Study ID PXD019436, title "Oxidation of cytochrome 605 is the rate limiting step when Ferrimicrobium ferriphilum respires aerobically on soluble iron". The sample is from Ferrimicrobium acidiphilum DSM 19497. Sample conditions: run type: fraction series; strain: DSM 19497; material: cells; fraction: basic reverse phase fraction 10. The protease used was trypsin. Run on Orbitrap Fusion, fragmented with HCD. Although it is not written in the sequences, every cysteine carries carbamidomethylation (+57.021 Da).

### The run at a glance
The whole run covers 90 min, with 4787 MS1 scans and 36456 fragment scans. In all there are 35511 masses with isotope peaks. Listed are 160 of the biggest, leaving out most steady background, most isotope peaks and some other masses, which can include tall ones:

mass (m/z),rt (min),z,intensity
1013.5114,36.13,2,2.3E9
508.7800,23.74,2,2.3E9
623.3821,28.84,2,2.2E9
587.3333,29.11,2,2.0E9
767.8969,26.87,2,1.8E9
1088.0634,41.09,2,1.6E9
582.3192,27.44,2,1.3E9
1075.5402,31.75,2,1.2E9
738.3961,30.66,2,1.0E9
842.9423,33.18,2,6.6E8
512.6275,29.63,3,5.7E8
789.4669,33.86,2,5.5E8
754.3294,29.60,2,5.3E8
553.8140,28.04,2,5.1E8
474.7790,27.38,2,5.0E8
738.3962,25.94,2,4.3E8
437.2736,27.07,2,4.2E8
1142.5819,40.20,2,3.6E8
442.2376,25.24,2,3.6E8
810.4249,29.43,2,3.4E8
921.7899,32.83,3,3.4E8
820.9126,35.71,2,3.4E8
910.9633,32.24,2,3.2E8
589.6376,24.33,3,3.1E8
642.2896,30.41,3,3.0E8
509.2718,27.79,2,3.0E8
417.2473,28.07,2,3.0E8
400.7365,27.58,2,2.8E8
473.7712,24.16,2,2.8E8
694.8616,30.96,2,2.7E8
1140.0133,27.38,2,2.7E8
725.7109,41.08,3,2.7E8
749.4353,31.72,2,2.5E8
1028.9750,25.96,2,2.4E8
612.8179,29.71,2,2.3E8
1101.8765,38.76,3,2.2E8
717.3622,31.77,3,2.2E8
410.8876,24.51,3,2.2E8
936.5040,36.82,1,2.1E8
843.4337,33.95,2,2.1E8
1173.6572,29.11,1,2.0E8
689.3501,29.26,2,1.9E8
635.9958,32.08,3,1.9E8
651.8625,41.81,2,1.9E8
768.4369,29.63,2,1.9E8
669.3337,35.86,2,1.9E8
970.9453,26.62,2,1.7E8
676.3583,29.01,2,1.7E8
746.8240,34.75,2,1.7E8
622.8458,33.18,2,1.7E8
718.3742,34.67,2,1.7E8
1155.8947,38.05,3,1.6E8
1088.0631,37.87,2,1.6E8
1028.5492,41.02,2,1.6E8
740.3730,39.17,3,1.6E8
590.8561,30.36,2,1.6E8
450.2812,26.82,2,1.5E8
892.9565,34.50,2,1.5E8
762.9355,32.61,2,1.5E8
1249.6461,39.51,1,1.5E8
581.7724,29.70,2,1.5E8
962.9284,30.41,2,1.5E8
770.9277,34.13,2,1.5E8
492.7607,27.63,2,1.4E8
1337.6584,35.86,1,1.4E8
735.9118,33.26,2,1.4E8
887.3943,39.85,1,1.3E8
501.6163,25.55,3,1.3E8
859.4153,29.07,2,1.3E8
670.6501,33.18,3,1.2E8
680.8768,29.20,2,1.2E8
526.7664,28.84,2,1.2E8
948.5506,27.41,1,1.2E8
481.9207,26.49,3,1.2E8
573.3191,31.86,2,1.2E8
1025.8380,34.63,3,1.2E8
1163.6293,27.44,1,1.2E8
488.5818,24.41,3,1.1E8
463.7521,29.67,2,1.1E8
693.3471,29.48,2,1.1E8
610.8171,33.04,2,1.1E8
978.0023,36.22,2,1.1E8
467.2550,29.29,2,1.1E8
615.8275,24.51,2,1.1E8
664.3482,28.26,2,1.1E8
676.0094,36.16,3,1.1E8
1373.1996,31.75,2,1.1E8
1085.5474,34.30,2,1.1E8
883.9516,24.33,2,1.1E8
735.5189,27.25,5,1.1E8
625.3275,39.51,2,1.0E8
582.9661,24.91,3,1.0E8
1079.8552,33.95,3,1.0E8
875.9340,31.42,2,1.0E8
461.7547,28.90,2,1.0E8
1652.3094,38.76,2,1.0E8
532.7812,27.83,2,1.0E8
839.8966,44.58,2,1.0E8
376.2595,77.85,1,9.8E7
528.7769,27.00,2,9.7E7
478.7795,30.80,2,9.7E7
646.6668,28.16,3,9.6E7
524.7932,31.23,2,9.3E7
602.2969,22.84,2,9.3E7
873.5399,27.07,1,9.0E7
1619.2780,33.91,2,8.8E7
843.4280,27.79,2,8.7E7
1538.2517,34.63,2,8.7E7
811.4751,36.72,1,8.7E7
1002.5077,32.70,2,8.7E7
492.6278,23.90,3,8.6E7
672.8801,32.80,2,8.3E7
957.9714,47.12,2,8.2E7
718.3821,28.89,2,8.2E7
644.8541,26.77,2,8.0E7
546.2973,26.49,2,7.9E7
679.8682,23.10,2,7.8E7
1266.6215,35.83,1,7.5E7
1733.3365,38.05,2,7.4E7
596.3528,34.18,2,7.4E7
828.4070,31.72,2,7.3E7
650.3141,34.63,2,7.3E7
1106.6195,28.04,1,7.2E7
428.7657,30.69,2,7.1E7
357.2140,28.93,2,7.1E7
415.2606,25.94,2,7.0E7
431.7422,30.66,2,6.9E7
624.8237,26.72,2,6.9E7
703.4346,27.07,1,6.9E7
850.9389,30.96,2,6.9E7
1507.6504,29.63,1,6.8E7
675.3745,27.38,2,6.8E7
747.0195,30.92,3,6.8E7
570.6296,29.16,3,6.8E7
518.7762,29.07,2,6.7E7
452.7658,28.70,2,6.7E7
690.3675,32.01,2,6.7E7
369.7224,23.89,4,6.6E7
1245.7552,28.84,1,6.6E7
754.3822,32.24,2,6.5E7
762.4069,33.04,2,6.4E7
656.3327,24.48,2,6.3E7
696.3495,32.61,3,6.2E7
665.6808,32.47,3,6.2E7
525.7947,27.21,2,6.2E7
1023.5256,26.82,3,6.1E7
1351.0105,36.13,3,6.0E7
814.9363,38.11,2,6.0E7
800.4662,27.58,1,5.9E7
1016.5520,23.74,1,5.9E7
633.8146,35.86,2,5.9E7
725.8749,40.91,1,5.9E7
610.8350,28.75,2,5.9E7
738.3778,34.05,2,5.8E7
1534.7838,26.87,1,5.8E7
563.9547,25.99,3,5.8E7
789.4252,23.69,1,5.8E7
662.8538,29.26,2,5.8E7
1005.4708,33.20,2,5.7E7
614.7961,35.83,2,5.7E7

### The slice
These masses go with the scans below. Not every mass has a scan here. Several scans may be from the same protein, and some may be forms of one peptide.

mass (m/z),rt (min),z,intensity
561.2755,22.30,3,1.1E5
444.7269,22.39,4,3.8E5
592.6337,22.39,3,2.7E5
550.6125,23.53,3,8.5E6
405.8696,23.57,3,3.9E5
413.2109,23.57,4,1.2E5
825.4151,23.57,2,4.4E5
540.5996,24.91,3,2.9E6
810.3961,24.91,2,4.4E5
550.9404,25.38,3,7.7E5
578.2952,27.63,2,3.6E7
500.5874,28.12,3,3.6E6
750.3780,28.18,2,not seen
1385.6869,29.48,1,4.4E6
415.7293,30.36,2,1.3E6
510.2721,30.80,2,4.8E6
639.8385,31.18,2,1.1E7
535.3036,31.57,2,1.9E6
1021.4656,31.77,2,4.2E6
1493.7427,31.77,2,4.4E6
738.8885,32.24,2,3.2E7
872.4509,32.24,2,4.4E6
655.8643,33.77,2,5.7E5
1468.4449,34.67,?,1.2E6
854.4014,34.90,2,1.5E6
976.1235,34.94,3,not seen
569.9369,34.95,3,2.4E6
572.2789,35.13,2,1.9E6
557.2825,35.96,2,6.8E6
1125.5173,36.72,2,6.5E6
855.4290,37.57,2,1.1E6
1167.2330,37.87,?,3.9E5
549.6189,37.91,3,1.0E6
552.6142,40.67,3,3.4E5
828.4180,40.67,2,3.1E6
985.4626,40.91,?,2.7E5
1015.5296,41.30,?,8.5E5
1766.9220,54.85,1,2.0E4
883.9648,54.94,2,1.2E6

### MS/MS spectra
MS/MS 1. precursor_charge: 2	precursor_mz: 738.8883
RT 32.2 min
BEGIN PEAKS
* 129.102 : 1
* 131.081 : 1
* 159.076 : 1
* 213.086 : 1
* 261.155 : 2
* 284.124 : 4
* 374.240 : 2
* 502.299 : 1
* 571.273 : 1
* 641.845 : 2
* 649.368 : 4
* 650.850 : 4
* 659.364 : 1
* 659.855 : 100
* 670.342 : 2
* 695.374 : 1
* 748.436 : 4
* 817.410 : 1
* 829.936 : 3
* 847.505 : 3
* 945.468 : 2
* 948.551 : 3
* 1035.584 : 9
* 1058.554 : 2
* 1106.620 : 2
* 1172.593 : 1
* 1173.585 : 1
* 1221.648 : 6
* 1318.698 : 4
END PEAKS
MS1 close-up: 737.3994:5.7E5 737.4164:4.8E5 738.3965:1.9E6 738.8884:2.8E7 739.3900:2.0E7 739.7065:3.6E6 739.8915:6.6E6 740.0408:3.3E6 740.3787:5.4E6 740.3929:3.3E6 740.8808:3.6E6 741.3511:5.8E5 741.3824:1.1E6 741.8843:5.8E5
Fragment matches:
y8 948.551
y11 +TGD 1221.648
y12 +P 1318.698
y12(2+) 659.855
b2 +AS 159.076
y12-18(2+) 650.850
a2 131.081
Interpretation: ASPTGDLVFESVRV
Est. probability: 60%

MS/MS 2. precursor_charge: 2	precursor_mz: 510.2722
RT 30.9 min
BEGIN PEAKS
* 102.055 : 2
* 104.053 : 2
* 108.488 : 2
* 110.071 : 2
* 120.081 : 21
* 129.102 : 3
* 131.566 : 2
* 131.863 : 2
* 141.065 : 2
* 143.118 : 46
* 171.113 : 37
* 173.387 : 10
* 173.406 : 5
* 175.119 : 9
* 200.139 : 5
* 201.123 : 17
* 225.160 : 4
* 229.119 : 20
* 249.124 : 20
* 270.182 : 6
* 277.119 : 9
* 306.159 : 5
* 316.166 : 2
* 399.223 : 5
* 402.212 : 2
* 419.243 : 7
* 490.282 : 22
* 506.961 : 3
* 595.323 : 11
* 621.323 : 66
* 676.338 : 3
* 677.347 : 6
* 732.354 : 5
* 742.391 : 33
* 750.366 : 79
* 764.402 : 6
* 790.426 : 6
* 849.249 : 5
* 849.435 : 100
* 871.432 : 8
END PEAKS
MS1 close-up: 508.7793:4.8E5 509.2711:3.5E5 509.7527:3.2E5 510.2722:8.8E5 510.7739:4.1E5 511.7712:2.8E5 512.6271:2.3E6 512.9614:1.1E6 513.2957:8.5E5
Fragment matches:
y1 +R 175.119
y2 +M 306.159
y3 +L 419.243
y4 +A 490.282
y5 +M 621.323
y6 +E 750.366
y7 +V 849.435
b2 +AV 171.113
b3 +V 270.182
b4 +E 399.223
y3-17 402.212
y6-18 732.354
a2 143.118
int. VE-28 201.123
int. VE 229.119
int. MAL 316.166
immonium E 102.055
immonium M 104.053
Interpretation: AVVEMALMR
Est. probability: 99%

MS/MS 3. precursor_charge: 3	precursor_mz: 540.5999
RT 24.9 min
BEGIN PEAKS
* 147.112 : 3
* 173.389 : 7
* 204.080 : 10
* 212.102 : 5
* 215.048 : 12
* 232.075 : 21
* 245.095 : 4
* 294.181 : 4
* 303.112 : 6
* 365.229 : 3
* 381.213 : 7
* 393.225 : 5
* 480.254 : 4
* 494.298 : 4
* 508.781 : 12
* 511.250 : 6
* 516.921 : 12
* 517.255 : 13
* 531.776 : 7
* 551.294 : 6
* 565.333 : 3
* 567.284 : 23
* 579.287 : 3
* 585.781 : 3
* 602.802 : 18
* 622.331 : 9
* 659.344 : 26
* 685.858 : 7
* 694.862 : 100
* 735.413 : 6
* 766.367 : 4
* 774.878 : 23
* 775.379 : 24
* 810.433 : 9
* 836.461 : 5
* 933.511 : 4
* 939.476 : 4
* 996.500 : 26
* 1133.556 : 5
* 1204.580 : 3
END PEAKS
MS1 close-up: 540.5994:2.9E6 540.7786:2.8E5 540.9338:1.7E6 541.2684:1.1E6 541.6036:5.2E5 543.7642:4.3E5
Fragment matches:
y1 +K 147.112
y2 +F 294.181
y3 +S 381.213
y4 +L 494.298
y5 +A 565.333
y8 +GST 810.433
y9 +E 939.476
y10 +G 996.500
y11 +H 1133.556
y11(2+) 567.284
y12(2+) +A 602.802
y13(2+) +L 659.344
y14(2+) +A 694.862
y15(2+) +C 774.878
y15(3+) 516.921
b2 +AC 232.075
b3 +A 303.112
y14-18(2+) 685.858
y15-17(2+) 766.367
a2 204.080
int. ALAH 393.225
y15(3+) M+1 517.255
y15(2+) M+1 775.379
Interpretation: ACALAHGEGSTALSFK
Est. probability: 99%
Apparently also in the isolation window: M(+15.99)PTLAAAAYR, charge 2, m/z 540.78; its peaks: b2 245.095, y4 480.254, y5 551.294, y6 622.331, y7 735.413, y8 836.461, y9 933.511

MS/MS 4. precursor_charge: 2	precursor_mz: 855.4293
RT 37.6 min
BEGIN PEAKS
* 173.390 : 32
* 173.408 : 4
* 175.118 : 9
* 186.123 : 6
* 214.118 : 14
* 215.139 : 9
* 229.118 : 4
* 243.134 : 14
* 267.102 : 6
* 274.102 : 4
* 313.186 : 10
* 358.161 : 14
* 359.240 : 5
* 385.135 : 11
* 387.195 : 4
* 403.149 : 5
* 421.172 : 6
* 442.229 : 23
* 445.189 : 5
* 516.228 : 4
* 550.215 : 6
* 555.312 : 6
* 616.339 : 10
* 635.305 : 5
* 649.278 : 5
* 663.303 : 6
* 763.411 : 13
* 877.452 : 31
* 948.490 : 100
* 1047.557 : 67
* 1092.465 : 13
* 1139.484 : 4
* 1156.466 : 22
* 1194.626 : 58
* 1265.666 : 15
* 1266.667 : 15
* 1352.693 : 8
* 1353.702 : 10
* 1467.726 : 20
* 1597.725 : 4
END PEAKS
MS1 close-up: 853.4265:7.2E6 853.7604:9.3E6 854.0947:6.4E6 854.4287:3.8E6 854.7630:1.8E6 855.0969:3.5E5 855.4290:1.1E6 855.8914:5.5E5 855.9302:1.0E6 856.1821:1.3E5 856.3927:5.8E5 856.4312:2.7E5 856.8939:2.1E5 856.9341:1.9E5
Fragment matches:
y1 +R 175.118
y3 +AI 359.240
y5 +QE 616.339
y6 +F 763.411
y7 +N 877.452
y8 +A 948.490
y9 +V 1047.557
y10 +F 1194.626
y11 +A 1265.666
y12 +S 1352.693
y13 +D 1467.726
b2 +IE 243.134
b3 +D 358.161
b4 +S 445.189
b5 +A 516.228
b6 +F 663.303
a2 215.139
a6 635.305
int. DSA 274.102
int. DSAF 421.172
int. QEAI 442.229
y11 M+1 1266.667
y12 M+1 1353.702
Interpretation: IEDSAFVANFQEAIR
Est. probability: 99%

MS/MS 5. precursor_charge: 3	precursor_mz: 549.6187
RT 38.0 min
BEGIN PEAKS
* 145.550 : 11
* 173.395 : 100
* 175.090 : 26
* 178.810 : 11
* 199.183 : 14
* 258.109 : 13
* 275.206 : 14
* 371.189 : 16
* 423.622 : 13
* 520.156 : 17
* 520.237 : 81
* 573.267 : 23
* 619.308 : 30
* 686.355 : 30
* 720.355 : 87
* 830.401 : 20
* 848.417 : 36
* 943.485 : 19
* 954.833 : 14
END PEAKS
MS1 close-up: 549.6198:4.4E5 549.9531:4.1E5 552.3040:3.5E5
Fragment matches:
y4 520.237
y5 +V 619.308
y6 +T 720.355
y7 +Q 848.417
b5 573.267
b6 +I 686.355
y7-18 830.401
y8-18 943.485
a2 175.090
int. EQ 258.109
Interpretation: AMEQLILQTVSEER
Est. probability: 90%

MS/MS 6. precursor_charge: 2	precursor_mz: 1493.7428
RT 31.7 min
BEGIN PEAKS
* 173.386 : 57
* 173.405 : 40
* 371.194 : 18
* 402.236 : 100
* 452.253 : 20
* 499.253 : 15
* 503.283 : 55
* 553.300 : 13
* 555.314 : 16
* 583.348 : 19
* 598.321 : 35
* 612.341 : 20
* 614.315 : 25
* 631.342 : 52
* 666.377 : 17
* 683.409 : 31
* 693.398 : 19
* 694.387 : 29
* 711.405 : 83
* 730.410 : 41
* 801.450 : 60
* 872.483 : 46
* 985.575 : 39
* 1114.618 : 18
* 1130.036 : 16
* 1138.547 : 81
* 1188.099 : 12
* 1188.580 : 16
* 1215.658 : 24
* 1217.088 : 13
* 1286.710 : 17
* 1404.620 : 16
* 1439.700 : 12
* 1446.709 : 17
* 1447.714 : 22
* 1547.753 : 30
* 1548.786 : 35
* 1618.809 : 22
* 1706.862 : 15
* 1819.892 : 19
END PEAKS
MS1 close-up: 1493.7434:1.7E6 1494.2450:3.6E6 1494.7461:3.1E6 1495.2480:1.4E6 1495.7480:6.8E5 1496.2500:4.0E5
Fragment matches:
y4 402.236
y5 +T 503.283
y6 +Q 631.342
y7 +V 730.410
y8 +A 801.450
y9 +A 872.483
y10 +L 985.575
y11 +E 1114.618
y12 +T 1215.658
y13 +A 1286.710
y14 +C 1446.709
y15 +T 1547.753
y16 +A 1618.809
y18 +NS 1819.892
y23(2+) 1138.547
y24(2+) +V 1188.099
b5 555.314
b6 +G 612.341
b7 +V 711.405
b15 1439.700
y6-17 614.315
y23-17(2+) 1130.036
b7-18 693.398
b7-17 694.387
a7 683.409
int. LEQ 371.194
y14 M+1 1447.714
Interpretation: LLEQAGVPSSNANSATCATELAAVQTPTGK
Est. probability: 99%

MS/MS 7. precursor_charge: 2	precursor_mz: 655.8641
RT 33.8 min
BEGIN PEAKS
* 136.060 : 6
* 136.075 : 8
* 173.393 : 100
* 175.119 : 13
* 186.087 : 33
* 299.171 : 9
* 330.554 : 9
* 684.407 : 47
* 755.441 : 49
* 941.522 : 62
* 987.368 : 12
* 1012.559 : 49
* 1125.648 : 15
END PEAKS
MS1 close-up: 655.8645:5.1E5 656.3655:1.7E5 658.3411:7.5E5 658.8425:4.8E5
Fragment matches:
y1 +R 175.119
y6 684.407
y7 +A 755.441
y8 +W 941.522
y9 +A 1012.559
y10 +I 1125.648
b2 +GQ 186.087
b3 +I 299.171
Interpretation: GQIAWAPVIAER
Est. probability: 99%

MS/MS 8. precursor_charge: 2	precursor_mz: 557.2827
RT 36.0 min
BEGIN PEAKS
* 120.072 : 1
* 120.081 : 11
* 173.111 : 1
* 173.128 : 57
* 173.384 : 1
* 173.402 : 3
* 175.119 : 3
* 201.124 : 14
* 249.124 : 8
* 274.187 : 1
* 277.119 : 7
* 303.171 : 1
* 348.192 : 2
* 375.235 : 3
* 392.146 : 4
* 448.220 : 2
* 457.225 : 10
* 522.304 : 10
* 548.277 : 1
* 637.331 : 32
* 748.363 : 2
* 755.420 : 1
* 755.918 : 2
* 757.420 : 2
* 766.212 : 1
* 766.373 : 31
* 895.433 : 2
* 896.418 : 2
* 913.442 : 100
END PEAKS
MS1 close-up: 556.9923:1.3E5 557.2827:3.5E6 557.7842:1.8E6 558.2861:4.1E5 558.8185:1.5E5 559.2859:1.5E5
Fragment matches:
y1 +R 175.119
y2 +V 274.187
y3 +T 375.235
y4 +F 522.304
y5 +D 637.331
y6 +E 766.373
y7 +F 913.442
y7(2+) 457.225
b2 +SI 201.124
b3 +F 348.192
y6-18 748.363
y7-18 895.433
y7-17 896.418
y7-18(2+) 448.220
a2 173.128
precursor-18(2+) 548.277
int. FT 249.124
int. FE 277.119
int. FED 392.146
immonium F 120.081
Interpretation: SIFEDFTVR
Est. probability: 99%

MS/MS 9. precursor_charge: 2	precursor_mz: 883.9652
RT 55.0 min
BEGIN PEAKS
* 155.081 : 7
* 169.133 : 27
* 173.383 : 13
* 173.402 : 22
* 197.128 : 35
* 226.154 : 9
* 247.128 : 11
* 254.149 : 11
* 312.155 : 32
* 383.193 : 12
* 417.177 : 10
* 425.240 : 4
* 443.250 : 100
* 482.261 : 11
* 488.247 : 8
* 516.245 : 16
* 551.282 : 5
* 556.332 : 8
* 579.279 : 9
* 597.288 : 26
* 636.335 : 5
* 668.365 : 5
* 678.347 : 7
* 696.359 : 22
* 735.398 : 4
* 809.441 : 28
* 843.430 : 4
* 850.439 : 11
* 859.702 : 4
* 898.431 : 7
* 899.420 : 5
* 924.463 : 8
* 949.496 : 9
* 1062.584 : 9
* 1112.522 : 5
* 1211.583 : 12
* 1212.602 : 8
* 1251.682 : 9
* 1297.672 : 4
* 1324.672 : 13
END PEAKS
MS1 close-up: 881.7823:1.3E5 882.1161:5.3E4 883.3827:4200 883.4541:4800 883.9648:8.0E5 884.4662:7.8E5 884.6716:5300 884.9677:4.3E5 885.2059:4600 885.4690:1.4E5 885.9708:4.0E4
Fragment matches:
y2 +DL 247.128
y4 +PV 443.250
y5 +I 556.332
y12 1251.682
b4 417.177
b5 +V 516.245
b9 898.431
b11 +VD 1112.522
b12 +V 1211.583
b13 +I 1324.672
y4-18 425.240
a5 488.247
int. PGV 254.149
int. PVD 312.155
int. GVPE 383.193
int. PEGVV 482.261
int. PEGVVD 597.288
Interpretation: DFPGVPEGVVDVIPVDL
Est. probability: 90%

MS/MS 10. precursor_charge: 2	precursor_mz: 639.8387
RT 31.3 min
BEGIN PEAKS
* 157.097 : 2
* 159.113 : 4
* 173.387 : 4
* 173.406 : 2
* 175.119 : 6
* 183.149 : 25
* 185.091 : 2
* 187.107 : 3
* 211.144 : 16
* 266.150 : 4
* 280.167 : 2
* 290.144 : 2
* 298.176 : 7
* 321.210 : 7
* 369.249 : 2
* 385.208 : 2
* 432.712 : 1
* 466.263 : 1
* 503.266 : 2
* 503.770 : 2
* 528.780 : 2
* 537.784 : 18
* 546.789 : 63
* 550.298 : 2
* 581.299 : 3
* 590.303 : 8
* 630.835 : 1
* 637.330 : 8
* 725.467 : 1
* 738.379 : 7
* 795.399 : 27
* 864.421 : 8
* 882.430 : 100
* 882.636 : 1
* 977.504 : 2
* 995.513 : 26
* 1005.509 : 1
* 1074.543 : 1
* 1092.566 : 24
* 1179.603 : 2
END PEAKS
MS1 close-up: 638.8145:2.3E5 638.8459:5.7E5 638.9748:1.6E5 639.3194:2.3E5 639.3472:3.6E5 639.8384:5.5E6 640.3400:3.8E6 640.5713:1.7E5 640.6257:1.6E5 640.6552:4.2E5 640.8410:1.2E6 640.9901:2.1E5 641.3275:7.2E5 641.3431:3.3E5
Fragment matches:
y1 +R 175.119
y2 +D 290.144
y4 +FI 550.298
y5 +S 637.330
y6 +T 738.379
y7 +G 795.399
y8 +S 882.430
y9 +L 995.513
y10 +P 1092.566
y10(2+) 546.789
y11 +S 1179.603
y11(2+) 590.303
b2 +VS 187.107
y8-18 864.421
y8-18(2+) 432.712
y9-18 977.504
y10-18(2+) 537.784
y11-18(2+) 581.299
b3-18 266.150
b5-18 466.263
a2 159.113
precursor-18(2+) 630.835
int. SP-28 157.097
int. PL-28 183.149
int. SP 185.091
int. PL 211.144
int. SPL-18 280.167
int. SPL 298.176
int. SPLS 385.208
Interpretation: VSPLSGTSFIDR
Est. probability: 99%

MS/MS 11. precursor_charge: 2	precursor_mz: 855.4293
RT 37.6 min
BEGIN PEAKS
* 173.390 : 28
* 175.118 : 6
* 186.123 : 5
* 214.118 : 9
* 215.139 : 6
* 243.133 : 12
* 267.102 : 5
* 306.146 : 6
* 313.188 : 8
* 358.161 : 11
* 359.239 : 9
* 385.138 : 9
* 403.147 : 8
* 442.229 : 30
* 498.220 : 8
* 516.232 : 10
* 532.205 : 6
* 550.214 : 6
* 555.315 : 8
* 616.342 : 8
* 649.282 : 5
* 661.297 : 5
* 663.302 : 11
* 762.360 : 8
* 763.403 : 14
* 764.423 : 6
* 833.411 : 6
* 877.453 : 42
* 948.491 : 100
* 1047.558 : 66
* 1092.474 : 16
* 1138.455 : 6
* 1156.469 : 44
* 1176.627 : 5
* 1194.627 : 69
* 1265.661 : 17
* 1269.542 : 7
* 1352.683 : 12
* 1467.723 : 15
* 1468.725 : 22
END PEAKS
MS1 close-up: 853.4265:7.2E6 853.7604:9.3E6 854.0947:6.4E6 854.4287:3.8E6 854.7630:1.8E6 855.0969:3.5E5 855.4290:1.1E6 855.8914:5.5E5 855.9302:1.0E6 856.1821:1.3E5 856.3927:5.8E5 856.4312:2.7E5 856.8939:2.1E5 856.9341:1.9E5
Same precursor as scan 4 and at about the same time. Shared peaks include scan 4's y6, y7, y8, y9, y10, y11, y12 and y13.
Fragment matches:
y1 +R 175.118
y3 +AI 359.239
y5 +QE 616.342
y6 +F 763.403
y7 +N 877.453
y8 +A 948.491
y9 +V 1047.558
y10 +F 1194.627
y11 +A 1265.661
y12 +S 1352.683
y13 +D 1467.723
b2 +IE 243.133
b3 +D 358.161
b5 +SA 516.232
b6 +F 663.302
b7 +V 762.360
b8 +A 833.411
y10-18 1176.627
b5-18 498.220
a2 215.139
int. SAF 306.146
int. EDSA 403.147
int. QEAI 442.229
y13 M+1 1468.725
Interpretation: IEDSAFVANFQEAIR
Est. probability: 99%

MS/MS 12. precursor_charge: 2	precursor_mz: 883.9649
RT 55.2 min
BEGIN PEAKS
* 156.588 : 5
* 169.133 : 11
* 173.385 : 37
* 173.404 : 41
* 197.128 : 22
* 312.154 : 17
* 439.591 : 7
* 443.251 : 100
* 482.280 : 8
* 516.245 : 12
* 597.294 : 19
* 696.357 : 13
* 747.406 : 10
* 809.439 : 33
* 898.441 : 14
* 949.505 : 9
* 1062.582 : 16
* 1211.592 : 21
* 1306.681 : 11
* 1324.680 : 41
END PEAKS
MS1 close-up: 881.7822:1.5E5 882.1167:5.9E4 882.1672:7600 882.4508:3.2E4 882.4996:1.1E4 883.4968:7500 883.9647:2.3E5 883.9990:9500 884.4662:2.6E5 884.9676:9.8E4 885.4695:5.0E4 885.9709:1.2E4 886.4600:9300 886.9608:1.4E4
The same precursor as scan 9 and at about the same time. The peaks in common include that scan's b5, b9, b12, b13 and y4.
Fragment matches:
y4 443.251
b5 516.245
b9 898.441
b12 +VDV 1211.592
b13 +I 1324.680
b13-18 1306.681
int. VP-28 169.133
int. VP 197.128
int. PVD 312.154
Interpretation: DFPGVPEGVVDVIPVDL
Est. probability: 90%

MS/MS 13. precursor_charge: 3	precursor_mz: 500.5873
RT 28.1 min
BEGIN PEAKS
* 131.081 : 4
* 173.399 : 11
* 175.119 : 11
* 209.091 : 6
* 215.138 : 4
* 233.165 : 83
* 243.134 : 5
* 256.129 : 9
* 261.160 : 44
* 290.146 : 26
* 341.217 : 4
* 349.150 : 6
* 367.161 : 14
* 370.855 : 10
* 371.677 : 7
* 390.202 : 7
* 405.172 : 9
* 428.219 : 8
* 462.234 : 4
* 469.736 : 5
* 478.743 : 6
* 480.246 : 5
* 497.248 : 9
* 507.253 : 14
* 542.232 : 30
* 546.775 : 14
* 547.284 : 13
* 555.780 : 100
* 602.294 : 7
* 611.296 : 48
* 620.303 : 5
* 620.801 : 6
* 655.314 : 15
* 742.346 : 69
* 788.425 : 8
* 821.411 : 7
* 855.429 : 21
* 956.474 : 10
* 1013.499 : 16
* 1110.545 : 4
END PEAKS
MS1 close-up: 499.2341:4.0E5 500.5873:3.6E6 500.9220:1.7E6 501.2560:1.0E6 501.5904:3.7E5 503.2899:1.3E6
Fragment matches:
y1 +R 175.119
y2 +D 290.146
y3 +D 405.172
y4 +H 542.232
y5 +I 655.314
y6 +S 742.346
y6(2+) 371.677
y7 +I 855.429
y7(2+) 428.219
y8 +T 956.474
y8(2+) 478.743
y9 +G 1013.499
y9(2+) 507.253
y10 +P 1110.545
y10(2+) 555.780
y10(3+) 370.855
y11(2+) +E 620.303
b2 +FL 261.160
b3 +E 390.202
y8-18(2+) 469.736
y10-18(2+) 546.775
y11-18(2+) 611.296
a2 233.165
int. TI 215.138
int. LE 243.134
int. PGT 256.129
y11(2+) M+1 620.801
Interpretation: FLEPGTISIHDDR
Est. probability: 99%

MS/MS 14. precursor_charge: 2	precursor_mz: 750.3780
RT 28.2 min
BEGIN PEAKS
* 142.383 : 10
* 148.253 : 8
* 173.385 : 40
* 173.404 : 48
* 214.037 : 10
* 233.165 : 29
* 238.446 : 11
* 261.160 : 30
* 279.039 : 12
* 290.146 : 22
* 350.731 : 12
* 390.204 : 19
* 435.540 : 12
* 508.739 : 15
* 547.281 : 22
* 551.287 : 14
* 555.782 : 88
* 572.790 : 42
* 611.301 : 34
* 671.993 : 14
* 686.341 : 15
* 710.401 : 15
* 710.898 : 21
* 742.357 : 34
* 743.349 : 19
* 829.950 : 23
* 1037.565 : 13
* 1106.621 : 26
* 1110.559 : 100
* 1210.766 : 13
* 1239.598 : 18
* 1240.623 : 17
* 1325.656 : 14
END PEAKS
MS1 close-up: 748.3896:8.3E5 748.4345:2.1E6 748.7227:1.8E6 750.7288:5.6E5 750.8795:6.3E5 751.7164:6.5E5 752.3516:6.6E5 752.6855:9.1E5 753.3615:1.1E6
The same neutral mass as scan 13, at another charge and at about the same time. Shared peaks include scan 13's b2, b3, y2, y6, y10 and y10(2+).
Fragment matches:
y2 +DR 290.146
y6 742.357
y10 1110.559
y10(2+) 555.782
y11 +E 1239.598
b2 +FL 261.160
b3 +E 390.204
b12 1325.656
y11-18(2+) 611.301
a2 233.165
Interpretation: FLEPGTISIHDDR
Est. probability: 90%

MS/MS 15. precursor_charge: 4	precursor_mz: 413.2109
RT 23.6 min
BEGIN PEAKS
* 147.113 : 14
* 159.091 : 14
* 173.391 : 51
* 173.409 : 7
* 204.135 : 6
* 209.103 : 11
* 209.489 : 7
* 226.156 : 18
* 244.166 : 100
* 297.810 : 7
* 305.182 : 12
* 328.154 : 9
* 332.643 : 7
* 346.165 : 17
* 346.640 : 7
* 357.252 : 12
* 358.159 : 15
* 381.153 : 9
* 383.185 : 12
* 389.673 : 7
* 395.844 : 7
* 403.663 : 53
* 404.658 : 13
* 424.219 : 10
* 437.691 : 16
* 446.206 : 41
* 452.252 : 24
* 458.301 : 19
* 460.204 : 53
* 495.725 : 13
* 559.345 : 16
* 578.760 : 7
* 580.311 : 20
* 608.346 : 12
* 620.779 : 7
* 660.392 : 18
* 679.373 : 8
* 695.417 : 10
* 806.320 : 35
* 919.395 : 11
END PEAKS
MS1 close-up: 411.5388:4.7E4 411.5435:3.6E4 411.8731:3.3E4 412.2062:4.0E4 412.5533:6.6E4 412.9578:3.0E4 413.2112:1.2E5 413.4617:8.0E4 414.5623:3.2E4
Fragment matches:
y1 +K 147.113
y2 +P 244.166
y3 +I 357.252
y4 +T 458.301
y5 +T 559.345
y6 +T 660.392
b2 +AH 209.103
b3 +H 346.165
b5(2+) +WC 346.640
b6 +N 806.320
b6(2+) 403.663
b7 +I 919.395
b7(2+) 460.204
b8(2+) +A 495.725
y2-18 226.156
b3-18 328.154
immonium W 159.091
Interpretation: AHHWCNIATTTIPK
Est. probability: 99%

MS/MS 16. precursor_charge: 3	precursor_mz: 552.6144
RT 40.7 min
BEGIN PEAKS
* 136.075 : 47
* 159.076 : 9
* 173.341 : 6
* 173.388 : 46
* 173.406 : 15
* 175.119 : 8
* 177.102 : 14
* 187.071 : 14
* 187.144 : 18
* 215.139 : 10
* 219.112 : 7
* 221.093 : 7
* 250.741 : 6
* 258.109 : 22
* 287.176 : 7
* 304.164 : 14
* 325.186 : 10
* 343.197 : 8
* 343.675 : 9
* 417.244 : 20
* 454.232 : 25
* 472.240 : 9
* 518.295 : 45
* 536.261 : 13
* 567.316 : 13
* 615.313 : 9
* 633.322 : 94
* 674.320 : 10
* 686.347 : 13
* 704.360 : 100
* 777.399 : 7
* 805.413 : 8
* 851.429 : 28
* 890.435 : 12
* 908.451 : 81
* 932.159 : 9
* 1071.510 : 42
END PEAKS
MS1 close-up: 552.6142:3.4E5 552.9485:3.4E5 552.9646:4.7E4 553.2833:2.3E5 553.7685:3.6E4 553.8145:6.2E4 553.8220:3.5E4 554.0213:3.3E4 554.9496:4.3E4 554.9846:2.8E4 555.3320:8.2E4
Fragment matches:
y1 +R 175.119
y2 +E 304.164
y3 +L 417.244
y4 +T 518.295
y5 +D 633.322
y6 +A 704.360
y7 +F 851.429
y8 +G 908.451
y9 +Y 1071.510
y9(2+) 536.261
b2 +AD 187.071
b3 +A 258.109
b5 +IT 472.240
b8 +LYG 805.413
y5-18 615.313
y6-18 686.347
y6-18(2+) 343.675
y8-18 890.435
b5-18 454.232
b6-18 567.316
a2 159.076
int. IT-28 187.144
int. IT 215.139
int. FA 219.112
int. YG 221.093
immonium Y 136.075
Interpretation: ADAITLYGFADTLER
Est. probability: 99%

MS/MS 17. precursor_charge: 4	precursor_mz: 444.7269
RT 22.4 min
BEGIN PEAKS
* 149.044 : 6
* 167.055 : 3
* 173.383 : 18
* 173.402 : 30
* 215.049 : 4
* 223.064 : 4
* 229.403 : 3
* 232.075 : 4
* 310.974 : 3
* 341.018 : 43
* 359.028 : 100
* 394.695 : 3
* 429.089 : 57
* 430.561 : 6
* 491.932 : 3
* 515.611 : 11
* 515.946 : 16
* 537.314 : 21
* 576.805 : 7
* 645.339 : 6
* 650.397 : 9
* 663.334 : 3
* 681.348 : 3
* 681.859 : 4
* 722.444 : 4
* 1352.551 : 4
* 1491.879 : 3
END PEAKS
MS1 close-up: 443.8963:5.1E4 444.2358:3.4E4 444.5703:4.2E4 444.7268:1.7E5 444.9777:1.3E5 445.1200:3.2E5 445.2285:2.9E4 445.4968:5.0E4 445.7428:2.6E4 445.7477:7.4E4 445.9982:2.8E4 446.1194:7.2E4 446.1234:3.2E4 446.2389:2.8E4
Compared with scan 3, the neutral mass is about 156.10 Da heavier. Recurring here: that scan's b2. Shifted by that mass, divided by the ion's charge: scan 3's y3 to 537.314 (y4 here), y4 to 650.397 (y5 here), y11(2+) to 645.339 (y12(2+) here).
Fragment matches:
y4 537.314
y5 +L 650.397
y11(2+) 576.805
y12(2+) +H 645.339
y12(3+) 430.561
y14(3+) +LA 491.932
y15(3+) +A 515.611
b2 +AC 232.075
y15(3+) M+1 515.946
Interpretation: ACALAHGEGSTALSFKR
Est. probability: 90%

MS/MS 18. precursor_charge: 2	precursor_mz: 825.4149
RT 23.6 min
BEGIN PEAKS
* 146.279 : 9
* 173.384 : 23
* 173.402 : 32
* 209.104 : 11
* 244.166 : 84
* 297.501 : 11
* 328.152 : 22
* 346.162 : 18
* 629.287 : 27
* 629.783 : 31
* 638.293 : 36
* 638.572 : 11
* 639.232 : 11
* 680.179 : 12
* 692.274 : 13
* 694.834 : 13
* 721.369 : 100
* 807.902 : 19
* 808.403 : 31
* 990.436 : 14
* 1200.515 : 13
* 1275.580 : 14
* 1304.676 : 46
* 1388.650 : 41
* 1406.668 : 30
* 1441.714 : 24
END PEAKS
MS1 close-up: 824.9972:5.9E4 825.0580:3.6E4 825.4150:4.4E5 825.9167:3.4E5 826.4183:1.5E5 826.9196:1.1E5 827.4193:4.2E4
The same neutral mass as scan 15, at another charge and at about the same time. Shared peaks include scan 15's b2, b3 and y2.
Fragment matches:
y2 +PK 244.166
y11 1304.676
y12 +H 1441.714
y12(2+) 721.369
b2 +AH 209.104
b3 +H 346.162
b5 +WC 692.274
b8 +NIA 990.436
b12 1406.668
b3-18 328.152
b11-18 1275.580
b11-18(2+) 638.293
b12-18 1388.650
b12-18(2+) 694.834
Interpretation: AHHWCNIATTTIPK
Est. probability: 90%

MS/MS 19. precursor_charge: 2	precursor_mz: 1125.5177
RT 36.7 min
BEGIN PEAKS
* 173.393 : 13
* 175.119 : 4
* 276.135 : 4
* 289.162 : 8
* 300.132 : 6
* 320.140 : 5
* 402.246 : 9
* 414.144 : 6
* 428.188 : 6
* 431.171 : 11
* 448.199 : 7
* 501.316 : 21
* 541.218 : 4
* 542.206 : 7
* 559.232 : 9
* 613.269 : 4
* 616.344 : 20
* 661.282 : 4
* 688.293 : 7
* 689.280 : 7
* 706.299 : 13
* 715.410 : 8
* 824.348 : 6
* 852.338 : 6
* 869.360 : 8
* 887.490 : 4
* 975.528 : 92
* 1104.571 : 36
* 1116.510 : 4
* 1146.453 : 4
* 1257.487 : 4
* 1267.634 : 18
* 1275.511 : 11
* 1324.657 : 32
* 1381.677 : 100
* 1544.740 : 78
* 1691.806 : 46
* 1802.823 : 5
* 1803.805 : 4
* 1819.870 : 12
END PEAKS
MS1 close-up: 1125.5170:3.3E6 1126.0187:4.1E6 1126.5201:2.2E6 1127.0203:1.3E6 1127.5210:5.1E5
Fragment matches:
y1 +R 175.119
y2 +N 289.162
y3 +I 402.246
y4 +V 501.316
y5 +D 616.344
y6 +V 715.410
y8 +PY 975.528
y9 +E 1104.571
y10 +Y 1267.634
y11 +G 1324.657
y12 +G 1381.677
y13 +Y 1544.740
y14 +F 1691.806
y15 +Q 1819.870
b5 431.171
b6 +Q 559.232
b7 +F 706.299
b8 +Y 869.360
b12 1275.511
b5-17 414.144
b6-18 541.218
b6-17 542.206
b7-18 688.293
b8-17 852.338
precursor-18(2+) 1116.510
int. QF 276.135
int. GGGQ 300.132
Interpretation: MGGGQQFYGGYEPYVDVINR
Est. probability: 99%

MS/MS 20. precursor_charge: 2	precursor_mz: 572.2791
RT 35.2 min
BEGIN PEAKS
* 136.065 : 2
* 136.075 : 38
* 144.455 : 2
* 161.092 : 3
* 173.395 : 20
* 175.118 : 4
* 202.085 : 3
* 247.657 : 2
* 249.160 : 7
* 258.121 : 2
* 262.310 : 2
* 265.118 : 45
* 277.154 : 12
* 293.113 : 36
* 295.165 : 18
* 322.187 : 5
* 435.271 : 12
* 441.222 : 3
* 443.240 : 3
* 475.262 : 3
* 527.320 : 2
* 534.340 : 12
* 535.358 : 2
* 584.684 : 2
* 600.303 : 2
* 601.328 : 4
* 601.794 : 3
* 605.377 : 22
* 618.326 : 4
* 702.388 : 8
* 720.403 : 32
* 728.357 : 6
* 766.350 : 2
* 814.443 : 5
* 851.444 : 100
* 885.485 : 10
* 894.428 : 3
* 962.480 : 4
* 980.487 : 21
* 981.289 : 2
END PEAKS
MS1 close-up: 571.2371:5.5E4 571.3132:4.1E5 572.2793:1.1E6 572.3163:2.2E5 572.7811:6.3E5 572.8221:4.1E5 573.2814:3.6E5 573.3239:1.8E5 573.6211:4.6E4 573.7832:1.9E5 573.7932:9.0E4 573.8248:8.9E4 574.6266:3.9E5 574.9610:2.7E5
Fragment matches:
y1 +R 175.118
y2 +F 322.187
y3 +L 435.271
y4 +V 534.340
y5 +A 605.377
y6 +D 720.403
y7 +M 851.444
y8 +E 980.487
b2 +YE 293.113
y6-18 702.388
y8-18 962.480
a2 265.118
immonium Y 136.075
Interpretation: YEMDAVLFR
Est. probability: 99%

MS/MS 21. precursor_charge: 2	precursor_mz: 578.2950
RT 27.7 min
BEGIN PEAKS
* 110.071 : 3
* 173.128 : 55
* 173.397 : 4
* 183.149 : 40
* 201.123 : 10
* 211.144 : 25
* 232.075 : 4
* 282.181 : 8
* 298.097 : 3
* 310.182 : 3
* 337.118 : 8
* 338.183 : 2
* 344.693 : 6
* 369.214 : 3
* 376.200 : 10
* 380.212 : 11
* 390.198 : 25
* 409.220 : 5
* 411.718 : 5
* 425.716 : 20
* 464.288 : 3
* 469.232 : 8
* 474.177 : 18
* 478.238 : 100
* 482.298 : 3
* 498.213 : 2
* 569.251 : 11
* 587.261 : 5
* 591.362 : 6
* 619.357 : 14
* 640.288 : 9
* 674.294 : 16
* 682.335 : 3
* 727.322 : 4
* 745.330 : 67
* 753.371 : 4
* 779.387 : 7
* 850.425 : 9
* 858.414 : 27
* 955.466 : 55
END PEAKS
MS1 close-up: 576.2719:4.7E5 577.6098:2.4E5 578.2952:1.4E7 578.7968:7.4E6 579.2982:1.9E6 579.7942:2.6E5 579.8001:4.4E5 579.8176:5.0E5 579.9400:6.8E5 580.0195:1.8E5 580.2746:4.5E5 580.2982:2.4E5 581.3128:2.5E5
Fragment matches:
y3 +CAS 337.118
y4 +H 474.177
y5 +L 587.261
y6 +S 674.294
y7 +A 745.330
y8 +L 858.414
y9 +P 955.466
y9(2+) 478.238
b2 +SI 201.123
b5 +PLA 482.298
y5-18 569.251
y7-18 727.322
y9-18(2+) 469.232
b5-18 464.288
a2 173.128
int. IP-28 183.149
int. IP 211.144
int. CA 232.075
int. PLA 282.181
int. HC 298.097
int. SLH 338.183
int. PLAS 369.214
int. ASLH 409.220
int. SLHC 498.213
int. PLASLH 619.357
immonium H 110.071
Interpretation: SIPLASLHCAS
Est. probability: 99%

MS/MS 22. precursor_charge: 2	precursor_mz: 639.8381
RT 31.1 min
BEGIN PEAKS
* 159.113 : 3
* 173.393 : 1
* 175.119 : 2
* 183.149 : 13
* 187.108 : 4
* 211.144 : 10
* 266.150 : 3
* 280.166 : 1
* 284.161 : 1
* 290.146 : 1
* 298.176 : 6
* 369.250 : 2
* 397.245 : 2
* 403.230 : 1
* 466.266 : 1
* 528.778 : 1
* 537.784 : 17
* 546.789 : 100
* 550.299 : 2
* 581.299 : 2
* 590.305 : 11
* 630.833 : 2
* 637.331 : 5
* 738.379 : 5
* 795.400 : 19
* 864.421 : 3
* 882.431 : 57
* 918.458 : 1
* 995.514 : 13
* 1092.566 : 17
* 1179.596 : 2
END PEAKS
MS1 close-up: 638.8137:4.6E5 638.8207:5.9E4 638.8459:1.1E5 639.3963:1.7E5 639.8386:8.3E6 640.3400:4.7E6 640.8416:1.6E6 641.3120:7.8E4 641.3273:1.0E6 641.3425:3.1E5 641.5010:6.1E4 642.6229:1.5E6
The same precursor as scan 10 and at about the same time. The peaks in common include scan 10's y6, y7, y8, y9, y10, y10(2+), y11 and y11(2+).
Fragment matches:
y1 +R 175.119
y2 +D 290.146
y3 +I 403.230
y4 +F 550.299
y5 +S 637.331
y6 +T 738.379
y7 +G 795.400
y8 +S 882.431
y9 +L 995.514
y10 +P 1092.566
y10(2+) 546.789
y11 +S 1179.596
y11(2+) 590.305
b2 +VS 187.108
b3 +P 284.161
b4 +L 397.245
y8-18 864.421
y10-18(2+) 537.784
y11-18(2+) 581.299
b3-18 266.150
b5-18 466.266
a2 159.113
a4 369.250
precursor-18(2+) 630.833
int. PL-28 183.149
int. PL 211.144
int. SPL-18 280.166
int. SPL 298.176
Interpretation: VSPLSGTSFIDR
Est. probability: 99%

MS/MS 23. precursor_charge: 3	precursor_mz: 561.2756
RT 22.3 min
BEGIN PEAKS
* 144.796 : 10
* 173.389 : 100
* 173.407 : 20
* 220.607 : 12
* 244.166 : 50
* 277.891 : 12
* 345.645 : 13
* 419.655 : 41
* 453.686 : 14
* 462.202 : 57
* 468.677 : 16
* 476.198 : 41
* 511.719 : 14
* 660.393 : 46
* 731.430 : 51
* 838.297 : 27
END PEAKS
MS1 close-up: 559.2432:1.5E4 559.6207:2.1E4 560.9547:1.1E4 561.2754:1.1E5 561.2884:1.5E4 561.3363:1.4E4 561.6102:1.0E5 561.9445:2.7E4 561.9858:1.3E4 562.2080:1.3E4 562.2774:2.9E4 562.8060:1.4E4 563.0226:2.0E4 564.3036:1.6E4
Fragment matches:
y2 +PK 244.166
y6 660.393
y7 +A 731.430
b6 838.297
b6(2+) 419.655
b7(2+) +I 476.198
b8(2+) +A 511.719
Interpretation: AHHW(+31.99)CNIATTTIPK
Est. probability: 35%

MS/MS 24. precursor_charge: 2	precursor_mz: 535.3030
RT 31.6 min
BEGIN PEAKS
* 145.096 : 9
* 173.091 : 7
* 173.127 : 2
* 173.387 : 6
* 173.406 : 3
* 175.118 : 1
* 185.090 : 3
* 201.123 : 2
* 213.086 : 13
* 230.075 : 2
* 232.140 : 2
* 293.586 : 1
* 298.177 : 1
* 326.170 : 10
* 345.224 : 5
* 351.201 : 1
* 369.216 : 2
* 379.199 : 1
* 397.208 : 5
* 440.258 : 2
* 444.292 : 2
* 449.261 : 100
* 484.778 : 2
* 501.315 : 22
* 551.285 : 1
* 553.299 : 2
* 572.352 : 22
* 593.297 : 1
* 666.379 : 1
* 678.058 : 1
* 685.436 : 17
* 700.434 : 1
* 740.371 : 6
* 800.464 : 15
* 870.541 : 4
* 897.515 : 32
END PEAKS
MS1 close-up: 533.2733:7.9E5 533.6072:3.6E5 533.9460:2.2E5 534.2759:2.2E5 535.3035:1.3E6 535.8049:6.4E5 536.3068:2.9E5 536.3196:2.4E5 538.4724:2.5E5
Fragment matches:
y1 +R 175.118
y2 +G 232.140
y3 +L 345.224
y4 +V 444.292
y5 +G 501.315
y6 +A 572.352
y7 +L 685.436
y8 +D 800.464
y9 +P 897.515
y9(2+) 449.261
y10(2+) +A 484.778
b2 +TA 173.091
y9-18(2+) 440.258
b6-18 551.285
a2 145.096
int. PD-28 185.090
int. PD 213.086
int. PDL 326.170
int. APDL 397.208
int. PDLAGV 553.299
Interpretation: TAPDLAGVLGR
Est. probability: 99%

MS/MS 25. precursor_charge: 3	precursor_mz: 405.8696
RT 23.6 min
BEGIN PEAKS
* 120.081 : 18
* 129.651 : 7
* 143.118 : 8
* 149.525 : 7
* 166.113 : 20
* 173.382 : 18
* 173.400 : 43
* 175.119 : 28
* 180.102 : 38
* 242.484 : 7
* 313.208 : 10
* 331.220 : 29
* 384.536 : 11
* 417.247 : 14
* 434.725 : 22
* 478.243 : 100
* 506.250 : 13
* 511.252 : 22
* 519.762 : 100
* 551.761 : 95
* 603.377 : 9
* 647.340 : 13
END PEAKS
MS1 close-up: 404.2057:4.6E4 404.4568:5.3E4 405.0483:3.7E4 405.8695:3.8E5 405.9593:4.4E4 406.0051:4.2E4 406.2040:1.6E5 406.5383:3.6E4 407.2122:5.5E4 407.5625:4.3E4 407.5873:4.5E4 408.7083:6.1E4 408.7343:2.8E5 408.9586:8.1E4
Fragment matches:
y1 +R 175.119
y2 +R 331.220
y2(2+) 166.113
y7(2+) 434.725
y8(2+) +S 478.243
y9(2+) +M(+15.99) 551.761
y2-18 313.208
y9-64(2+) 519.762
precursor-64(3+) 384.536
immonium F 120.081
Interpretation: IM(+15.99)SGFFADRR
Est. probability: 99%

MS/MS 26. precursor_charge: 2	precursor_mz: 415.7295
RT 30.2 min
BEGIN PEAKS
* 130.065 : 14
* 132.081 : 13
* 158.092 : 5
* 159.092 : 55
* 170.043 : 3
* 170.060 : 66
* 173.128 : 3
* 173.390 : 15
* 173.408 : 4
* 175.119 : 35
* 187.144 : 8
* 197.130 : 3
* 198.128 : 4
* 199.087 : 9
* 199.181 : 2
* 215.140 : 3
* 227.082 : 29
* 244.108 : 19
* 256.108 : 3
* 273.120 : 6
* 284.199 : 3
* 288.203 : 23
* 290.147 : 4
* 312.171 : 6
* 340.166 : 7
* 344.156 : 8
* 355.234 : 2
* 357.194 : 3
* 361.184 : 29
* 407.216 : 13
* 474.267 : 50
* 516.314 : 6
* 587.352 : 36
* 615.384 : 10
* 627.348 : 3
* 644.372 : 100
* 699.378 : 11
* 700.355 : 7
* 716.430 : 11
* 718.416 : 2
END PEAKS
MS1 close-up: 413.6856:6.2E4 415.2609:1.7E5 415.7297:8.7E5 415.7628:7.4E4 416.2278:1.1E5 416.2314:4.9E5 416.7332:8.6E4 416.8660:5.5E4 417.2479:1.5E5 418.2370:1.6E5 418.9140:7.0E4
Fragment matches:
y1 +R 175.119
y2 +D 290.147
y3 +A 361.184
y4 +I 474.267
y5 +L 587.352
y6 +G 644.372
b2 +WG 244.108
b3 +L 357.194
y1-17 158.092
y2-17 273.120
y3-17 344.156
y6-17 627.348
precursor-17(2+) 407.216
int. GLI 284.199
int. GLIA 355.234
immonium W 159.092
Interpretation: WGLIADR
Est. probability: 99%

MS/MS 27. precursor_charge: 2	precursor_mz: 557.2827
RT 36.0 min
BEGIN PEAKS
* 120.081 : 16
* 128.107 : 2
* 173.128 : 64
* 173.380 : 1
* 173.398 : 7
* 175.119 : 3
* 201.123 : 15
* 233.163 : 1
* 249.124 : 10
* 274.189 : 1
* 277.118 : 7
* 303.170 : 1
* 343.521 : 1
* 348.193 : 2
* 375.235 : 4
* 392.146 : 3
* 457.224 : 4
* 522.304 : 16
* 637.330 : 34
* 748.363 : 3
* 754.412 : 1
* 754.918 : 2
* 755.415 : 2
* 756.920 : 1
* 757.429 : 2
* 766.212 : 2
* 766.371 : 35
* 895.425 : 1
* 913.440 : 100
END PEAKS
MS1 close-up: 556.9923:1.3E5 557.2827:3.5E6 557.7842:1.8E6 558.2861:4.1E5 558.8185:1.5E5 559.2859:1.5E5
The same precursor as scan 8 and at about the same time. Recurring here: that scan's y1, y2, y3, y4, y5, y6, y7 and y7(2+).
Fragment matches:
y1 +R 175.119
y2 +V 274.189
y3 +T 375.235
y4 +F 522.304
y5 +D 637.330
y6 +E 766.371
y7 +F 913.440
y7(2+) 457.224
b2 +SI 201.123
b3 +F 348.193
y6-18 748.363
y7-18 895.425
a2 173.128
int. FT 249.124
int. FE 277.118
int. FED 392.146
immonium F 120.081
Interpretation: SIFEDFTVR
Est. probability: 99%

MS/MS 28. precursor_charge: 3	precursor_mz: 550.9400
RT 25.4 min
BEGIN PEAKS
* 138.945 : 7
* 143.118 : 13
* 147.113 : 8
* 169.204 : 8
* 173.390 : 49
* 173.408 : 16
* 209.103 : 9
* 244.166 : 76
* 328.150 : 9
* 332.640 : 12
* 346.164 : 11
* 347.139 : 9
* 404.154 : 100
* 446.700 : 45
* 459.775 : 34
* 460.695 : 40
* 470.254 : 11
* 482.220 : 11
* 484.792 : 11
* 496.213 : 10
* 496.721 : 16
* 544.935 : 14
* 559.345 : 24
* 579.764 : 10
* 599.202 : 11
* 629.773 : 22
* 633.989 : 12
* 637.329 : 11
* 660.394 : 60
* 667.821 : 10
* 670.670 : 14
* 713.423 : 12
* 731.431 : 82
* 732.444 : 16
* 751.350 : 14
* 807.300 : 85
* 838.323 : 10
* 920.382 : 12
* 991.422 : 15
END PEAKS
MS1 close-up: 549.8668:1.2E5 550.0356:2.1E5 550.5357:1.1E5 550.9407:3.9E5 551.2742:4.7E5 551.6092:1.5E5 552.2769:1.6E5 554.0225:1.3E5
Compared with scan 18, the neutral mass is about 0.98 Da heavier. Recurring here: scan 18's b2, b3 and y2. Shifted by that mass: that scan's b8 to 991.422.
Fragment matches:
y1 +K 147.113
y2 +P 244.166
y5 +TTI 559.345
y6 +T 660.394
y7 +A 731.431
b2 +AH 209.103
b3 +H 346.164
b6 +WCN(+0.98) 807.300
b6(2+) 404.154
b7 +I 920.382
b7(2+) 460.695
b8 +A 991.422
b8(2+) 496.213
y7-18 713.423
b3-18 328.150
precursor-18(3+) 544.935
int. HWCN(+0.98) 599.202
Interpretation: AHHWCN(+0.98)IATTTIPK
Est. probability: 98%

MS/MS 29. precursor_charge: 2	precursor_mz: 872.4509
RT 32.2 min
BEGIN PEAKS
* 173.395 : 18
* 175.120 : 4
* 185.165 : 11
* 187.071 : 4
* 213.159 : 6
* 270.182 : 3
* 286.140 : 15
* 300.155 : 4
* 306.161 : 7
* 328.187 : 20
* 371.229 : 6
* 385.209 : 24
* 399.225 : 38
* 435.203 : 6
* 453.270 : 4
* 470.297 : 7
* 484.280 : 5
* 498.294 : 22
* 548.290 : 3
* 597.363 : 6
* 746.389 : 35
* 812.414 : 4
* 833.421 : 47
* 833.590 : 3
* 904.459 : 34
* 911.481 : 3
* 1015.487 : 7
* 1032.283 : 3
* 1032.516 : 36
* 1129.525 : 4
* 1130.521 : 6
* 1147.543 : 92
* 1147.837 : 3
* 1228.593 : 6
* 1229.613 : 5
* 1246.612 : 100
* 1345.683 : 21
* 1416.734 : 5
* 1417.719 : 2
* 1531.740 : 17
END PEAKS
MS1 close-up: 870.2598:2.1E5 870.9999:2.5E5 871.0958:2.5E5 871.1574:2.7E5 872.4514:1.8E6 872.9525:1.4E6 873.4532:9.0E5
Fragment matches:
y1 +R 175.120
y2 +M 306.161
y3 +E 435.203
y4 +L 548.290
y6 +PT 746.389
y7 +S 833.421
y8 +A 904.459
y9 +Q 1032.516
y10 +D 1147.543
y11 +V 1246.612
y12 +V 1345.683
y14 +DA 1531.740
b2 +VI 213.159
b3 +D 328.187
b4 +A 399.225
b5 +V 498.294
b6 +V 597.363
b9 +DQA 911.481
y9-17 1015.487
y10-18 1129.525
y10-17 1130.521
y11-18 1228.593
a2 185.165
a4 371.229
a5 470.297
int. DA 187.071
int. AVV 270.182
int. DAV 286.140
int. IDA 300.155
int. DAVV 385.209
Interpretation: VIDAVVDQASPTLEMR
Est. probability: 99%

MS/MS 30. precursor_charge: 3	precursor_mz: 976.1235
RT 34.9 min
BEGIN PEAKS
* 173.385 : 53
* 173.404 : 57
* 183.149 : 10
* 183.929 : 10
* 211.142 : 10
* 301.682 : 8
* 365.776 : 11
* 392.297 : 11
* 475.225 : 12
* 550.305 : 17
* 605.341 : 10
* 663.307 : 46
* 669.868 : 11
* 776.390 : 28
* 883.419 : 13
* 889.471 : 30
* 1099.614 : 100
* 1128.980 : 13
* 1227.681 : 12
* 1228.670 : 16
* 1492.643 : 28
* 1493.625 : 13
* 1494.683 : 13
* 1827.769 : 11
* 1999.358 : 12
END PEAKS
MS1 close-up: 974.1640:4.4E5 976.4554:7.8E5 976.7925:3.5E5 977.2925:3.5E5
Fragment matches:
y4 475.225
y6 +ST 663.307
y7 +L 776.390
y8 +L 889.471
y10 +PI 1099.614
y10(2+) 550.305
y11 +Q(+0.98) 1228.670
b17 1827.769
int. PI-28 183.149
int. PI 211.142
Interpretation: FSPTTTLSNCAM(+15.99)N(+0.98)GAQQ(+0.98)PILLSTDQGR
Est. probability: 15%
Competing matches: FSPTTTLSN(+0.98)CAM(+15.99)N(+0.98)GAQQPILLSTDQGR, probability 15%; FSPTTTLSNCAM(+15.99)N(+0.98)GAQ(+0.98)QPILLSTDQGR, probability 15%
The fragments leave the site open.

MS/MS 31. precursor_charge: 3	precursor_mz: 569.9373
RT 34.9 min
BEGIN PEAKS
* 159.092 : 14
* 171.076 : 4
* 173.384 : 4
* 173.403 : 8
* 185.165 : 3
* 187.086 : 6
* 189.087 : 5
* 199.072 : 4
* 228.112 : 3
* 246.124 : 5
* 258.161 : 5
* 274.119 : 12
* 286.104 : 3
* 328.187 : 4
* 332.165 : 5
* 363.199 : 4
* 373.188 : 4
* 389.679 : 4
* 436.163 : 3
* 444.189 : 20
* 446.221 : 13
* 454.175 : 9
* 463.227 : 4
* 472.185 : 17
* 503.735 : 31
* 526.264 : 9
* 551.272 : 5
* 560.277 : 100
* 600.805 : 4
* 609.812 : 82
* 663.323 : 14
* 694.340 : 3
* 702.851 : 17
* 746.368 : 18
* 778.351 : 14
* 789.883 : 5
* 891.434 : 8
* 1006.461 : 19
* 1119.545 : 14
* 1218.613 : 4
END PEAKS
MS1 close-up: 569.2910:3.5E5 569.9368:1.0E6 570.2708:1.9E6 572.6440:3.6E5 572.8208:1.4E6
Fragment matches:
y3 +TSR 363.199
y4 +Y 526.264
y5 +H 663.323
y5(2+) 332.165
y6 +D 778.351
y6(2+) 389.679
y7 +L 891.434
y7(2+) 446.221
y8 +D 1006.461
y8(2+) 503.735
y9 +L 1119.545
y9(2+) 560.277
y10 +V 1218.613
y10(2+) 609.812
y11(2+) +W 702.851
y12(2+) +S 746.368
y13(2+) +S 789.883
y9-18(2+) 551.272
y10-18(2+) 600.805
y11-17(2+) 694.340
b2-18 199.072
b3-18 286.104
b4-18 472.185
a2 189.087
int. SW-28 246.124
int. SW 274.119
int. VLD 328.187
int. SWV 373.188
immonium W 159.092
Interpretation: ESSWVLDLDHYTSR
Est. probability: 99%

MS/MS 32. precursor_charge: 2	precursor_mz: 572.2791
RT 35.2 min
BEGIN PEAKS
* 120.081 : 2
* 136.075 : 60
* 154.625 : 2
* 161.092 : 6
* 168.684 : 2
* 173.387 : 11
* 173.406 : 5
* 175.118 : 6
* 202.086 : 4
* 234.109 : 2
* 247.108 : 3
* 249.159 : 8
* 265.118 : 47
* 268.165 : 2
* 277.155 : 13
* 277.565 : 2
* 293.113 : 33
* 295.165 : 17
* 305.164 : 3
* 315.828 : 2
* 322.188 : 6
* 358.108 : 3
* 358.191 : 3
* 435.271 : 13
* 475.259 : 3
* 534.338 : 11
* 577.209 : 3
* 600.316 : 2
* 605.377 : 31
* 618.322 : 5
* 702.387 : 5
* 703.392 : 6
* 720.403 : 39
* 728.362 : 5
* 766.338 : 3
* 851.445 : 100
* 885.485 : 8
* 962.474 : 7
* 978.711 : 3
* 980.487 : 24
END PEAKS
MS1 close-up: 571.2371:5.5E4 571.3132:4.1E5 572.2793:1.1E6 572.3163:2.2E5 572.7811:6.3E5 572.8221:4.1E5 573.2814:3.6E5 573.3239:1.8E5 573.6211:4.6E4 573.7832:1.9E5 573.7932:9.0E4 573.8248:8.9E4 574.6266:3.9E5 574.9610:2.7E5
The same precursor as scan 20 and at about the same time. Shared peaks include scan 20's y1, y2, y3, y4, y5, y6, y7 and y8.
Fragment matches:
y1 +R 175.118
y2 +F 322.188
y3 +L 435.271
y4 +V 534.338
y5 +A 605.377
y6 +D 720.403
y7 +M 851.445
y8 +E 980.487
b2 +YE 293.113
y2-17 305.164
y6-18 702.387
y8-18 962.474
a2 265.118
immonium F 120.081
immonium Y 136.075
Interpretation: YEMDAVLFR
Est. probability: 99%

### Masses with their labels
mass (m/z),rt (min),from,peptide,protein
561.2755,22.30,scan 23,AHHW(+31.99)CNIATTTIPK (only a guess),"Uncharacterized protein (A0A0D8FRA0), if the peptide is right"
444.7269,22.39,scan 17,ACALAHGEGSTALSFKR,Uncharacterized protein (A0A0D8FRA0)
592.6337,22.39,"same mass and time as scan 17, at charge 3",ACALAHGEGSTALSFKR,Uncharacterized protein (A0A0D8FRA0)
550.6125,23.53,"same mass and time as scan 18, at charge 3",AHHWCNIATTTIPK,Uncharacterized protein (A0A0D8FRA0)
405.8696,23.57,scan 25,IM(+15.99)SGFFADRR,Major facilitator superfamily protein (A0A0D8FUX4)
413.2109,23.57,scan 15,AHHWCNIATTTIPK,Uncharacterized protein (A0A0D8FRA0)
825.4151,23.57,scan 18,AHHWCNIATTTIPK,Uncharacterized protein (A0A0D8FRA0)
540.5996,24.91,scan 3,ACALAHGEGSTALSFK,Uncharacterized protein (A0A0D8FRA0)
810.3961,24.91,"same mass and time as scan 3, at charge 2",ACALAHGEGSTALSFK,Uncharacterized protein (A0A0D8FRA0)
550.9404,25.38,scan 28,AHHWCN(+0.98)IATTTIPK,Uncharacterized protein (A0A0D8FRA0)
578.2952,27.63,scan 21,SIPLASLHCAS,Uncharacterized protein (A0A0D8FRA0)
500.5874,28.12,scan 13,FLEPGTISIHDDR,apc4
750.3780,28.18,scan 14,FLEPGTISIHDDR,apc4
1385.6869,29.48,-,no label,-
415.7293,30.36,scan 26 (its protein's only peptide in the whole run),WGLIADR,AIR carboxylase (A0A0D8FUC6) (rests on one peptide)
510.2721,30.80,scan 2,AVVEMALMR,gtaB
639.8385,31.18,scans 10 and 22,VSPLSGTSFIDR,Lipoprotein LpqB (A0A0D8FST7)
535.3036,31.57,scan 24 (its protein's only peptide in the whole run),TAPDLAGVLGR,Segregation and condensation protein B (A0A0D8FUU5) (rests on one peptide)
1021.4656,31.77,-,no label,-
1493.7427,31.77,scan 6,LLEQAGVPSSNANSATCATELAAVQTPTGK,Uncharacterized protein (A0A0D8FRA0)
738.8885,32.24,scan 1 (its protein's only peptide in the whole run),ASPTGDLVFESVRV (uncertain),"acdA5, if the peptide is right (rests on one peptide)"
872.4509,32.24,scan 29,VIDAVVDQASPTLEMR,ycgJ
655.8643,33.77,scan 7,GQIAWAPVIAER,Lipoprotein LpqB (A0A0D8FST7)
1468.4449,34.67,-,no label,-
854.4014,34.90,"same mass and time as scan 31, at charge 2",ESSWVLDLDHYTSR,TIGR04255 family protein (A0A0D8FWV6)
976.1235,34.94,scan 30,FSPTTTLSNCAM(+15.99)N(+0.98)GAQQ(+0.98)PILLSTDQGR (only a guess),"Uncharacterized protein (A0A0D8FRA0), if the peptide is right"
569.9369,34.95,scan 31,ESSWVLDLDHYTSR,TIGR04255 family protein (A0A0D8FWV6)
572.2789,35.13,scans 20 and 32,YEMDAVLFR,apc4
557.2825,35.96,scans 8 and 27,SIFEDFTVR,ycgJ
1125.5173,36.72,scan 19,MGGGQQFYGGYEPYVDVINR,Uncharacterized protein (A0A0D8FT40)
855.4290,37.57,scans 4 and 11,IEDSAFVANFQEAIR,TIGR04255 family protein (A0A0D8FWV6)
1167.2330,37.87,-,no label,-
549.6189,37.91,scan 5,AMEQLILQTVSEER,apc4
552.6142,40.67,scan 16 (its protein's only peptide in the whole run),ADAITLYGFADTLER,ruvA (rests on one peptide)
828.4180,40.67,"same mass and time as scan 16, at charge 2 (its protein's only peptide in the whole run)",ADAITLYGFADTLER,ruvA (rests on one peptide)
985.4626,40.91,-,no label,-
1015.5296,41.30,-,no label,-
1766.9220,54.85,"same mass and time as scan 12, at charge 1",DFPGVPEGVVDVIPVDL,Short chain dehydrogenase (A0A0D8FU45)
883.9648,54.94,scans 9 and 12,DFPGVPEGVVDVIPVDL,Short chain dehydrogenase (A0A0D8FU45)

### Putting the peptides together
- Scans 3, 6, 15, 17, 18, 21 and 28: 5 peptides of Uncharacterized protein (FEAC_24340, A0A0D8FRA0). These scans cover residues 221-237, 383-412, 633-646 and 673-683 of its 683 residues. Scans 23 and 30 may belong here too.
- Scans 4, 11 and 31: 2 peptides of TIGR04255 family protein (FEAC_15140, A0A0D8FWV6). These scans cover residues 70-84 and 247-260 of its 300 residues.
- Scans 5, 13, 14, 20 and 32: 3 peptides of Acetophenone carboxylase delta subunit (apc4, A0A0D8FXP2). These scans cover residues 34-42, 230-243 and 461-473 of its 619 residues.
- Scans 7, 10 and 22: 2 peptides of Lipoprotein LpqB (FEAC_19450, A0A0D8FST7). These scans cover residues 96-107 and 220-231 of its 380 residues.
- Scans 8, 27 and 29: 2 peptides of Putative methyltransferase YcgJ (ycgJ, A0A0D8FXX4). These scans cover residues 2-10 and 34-49 of its 240 residues.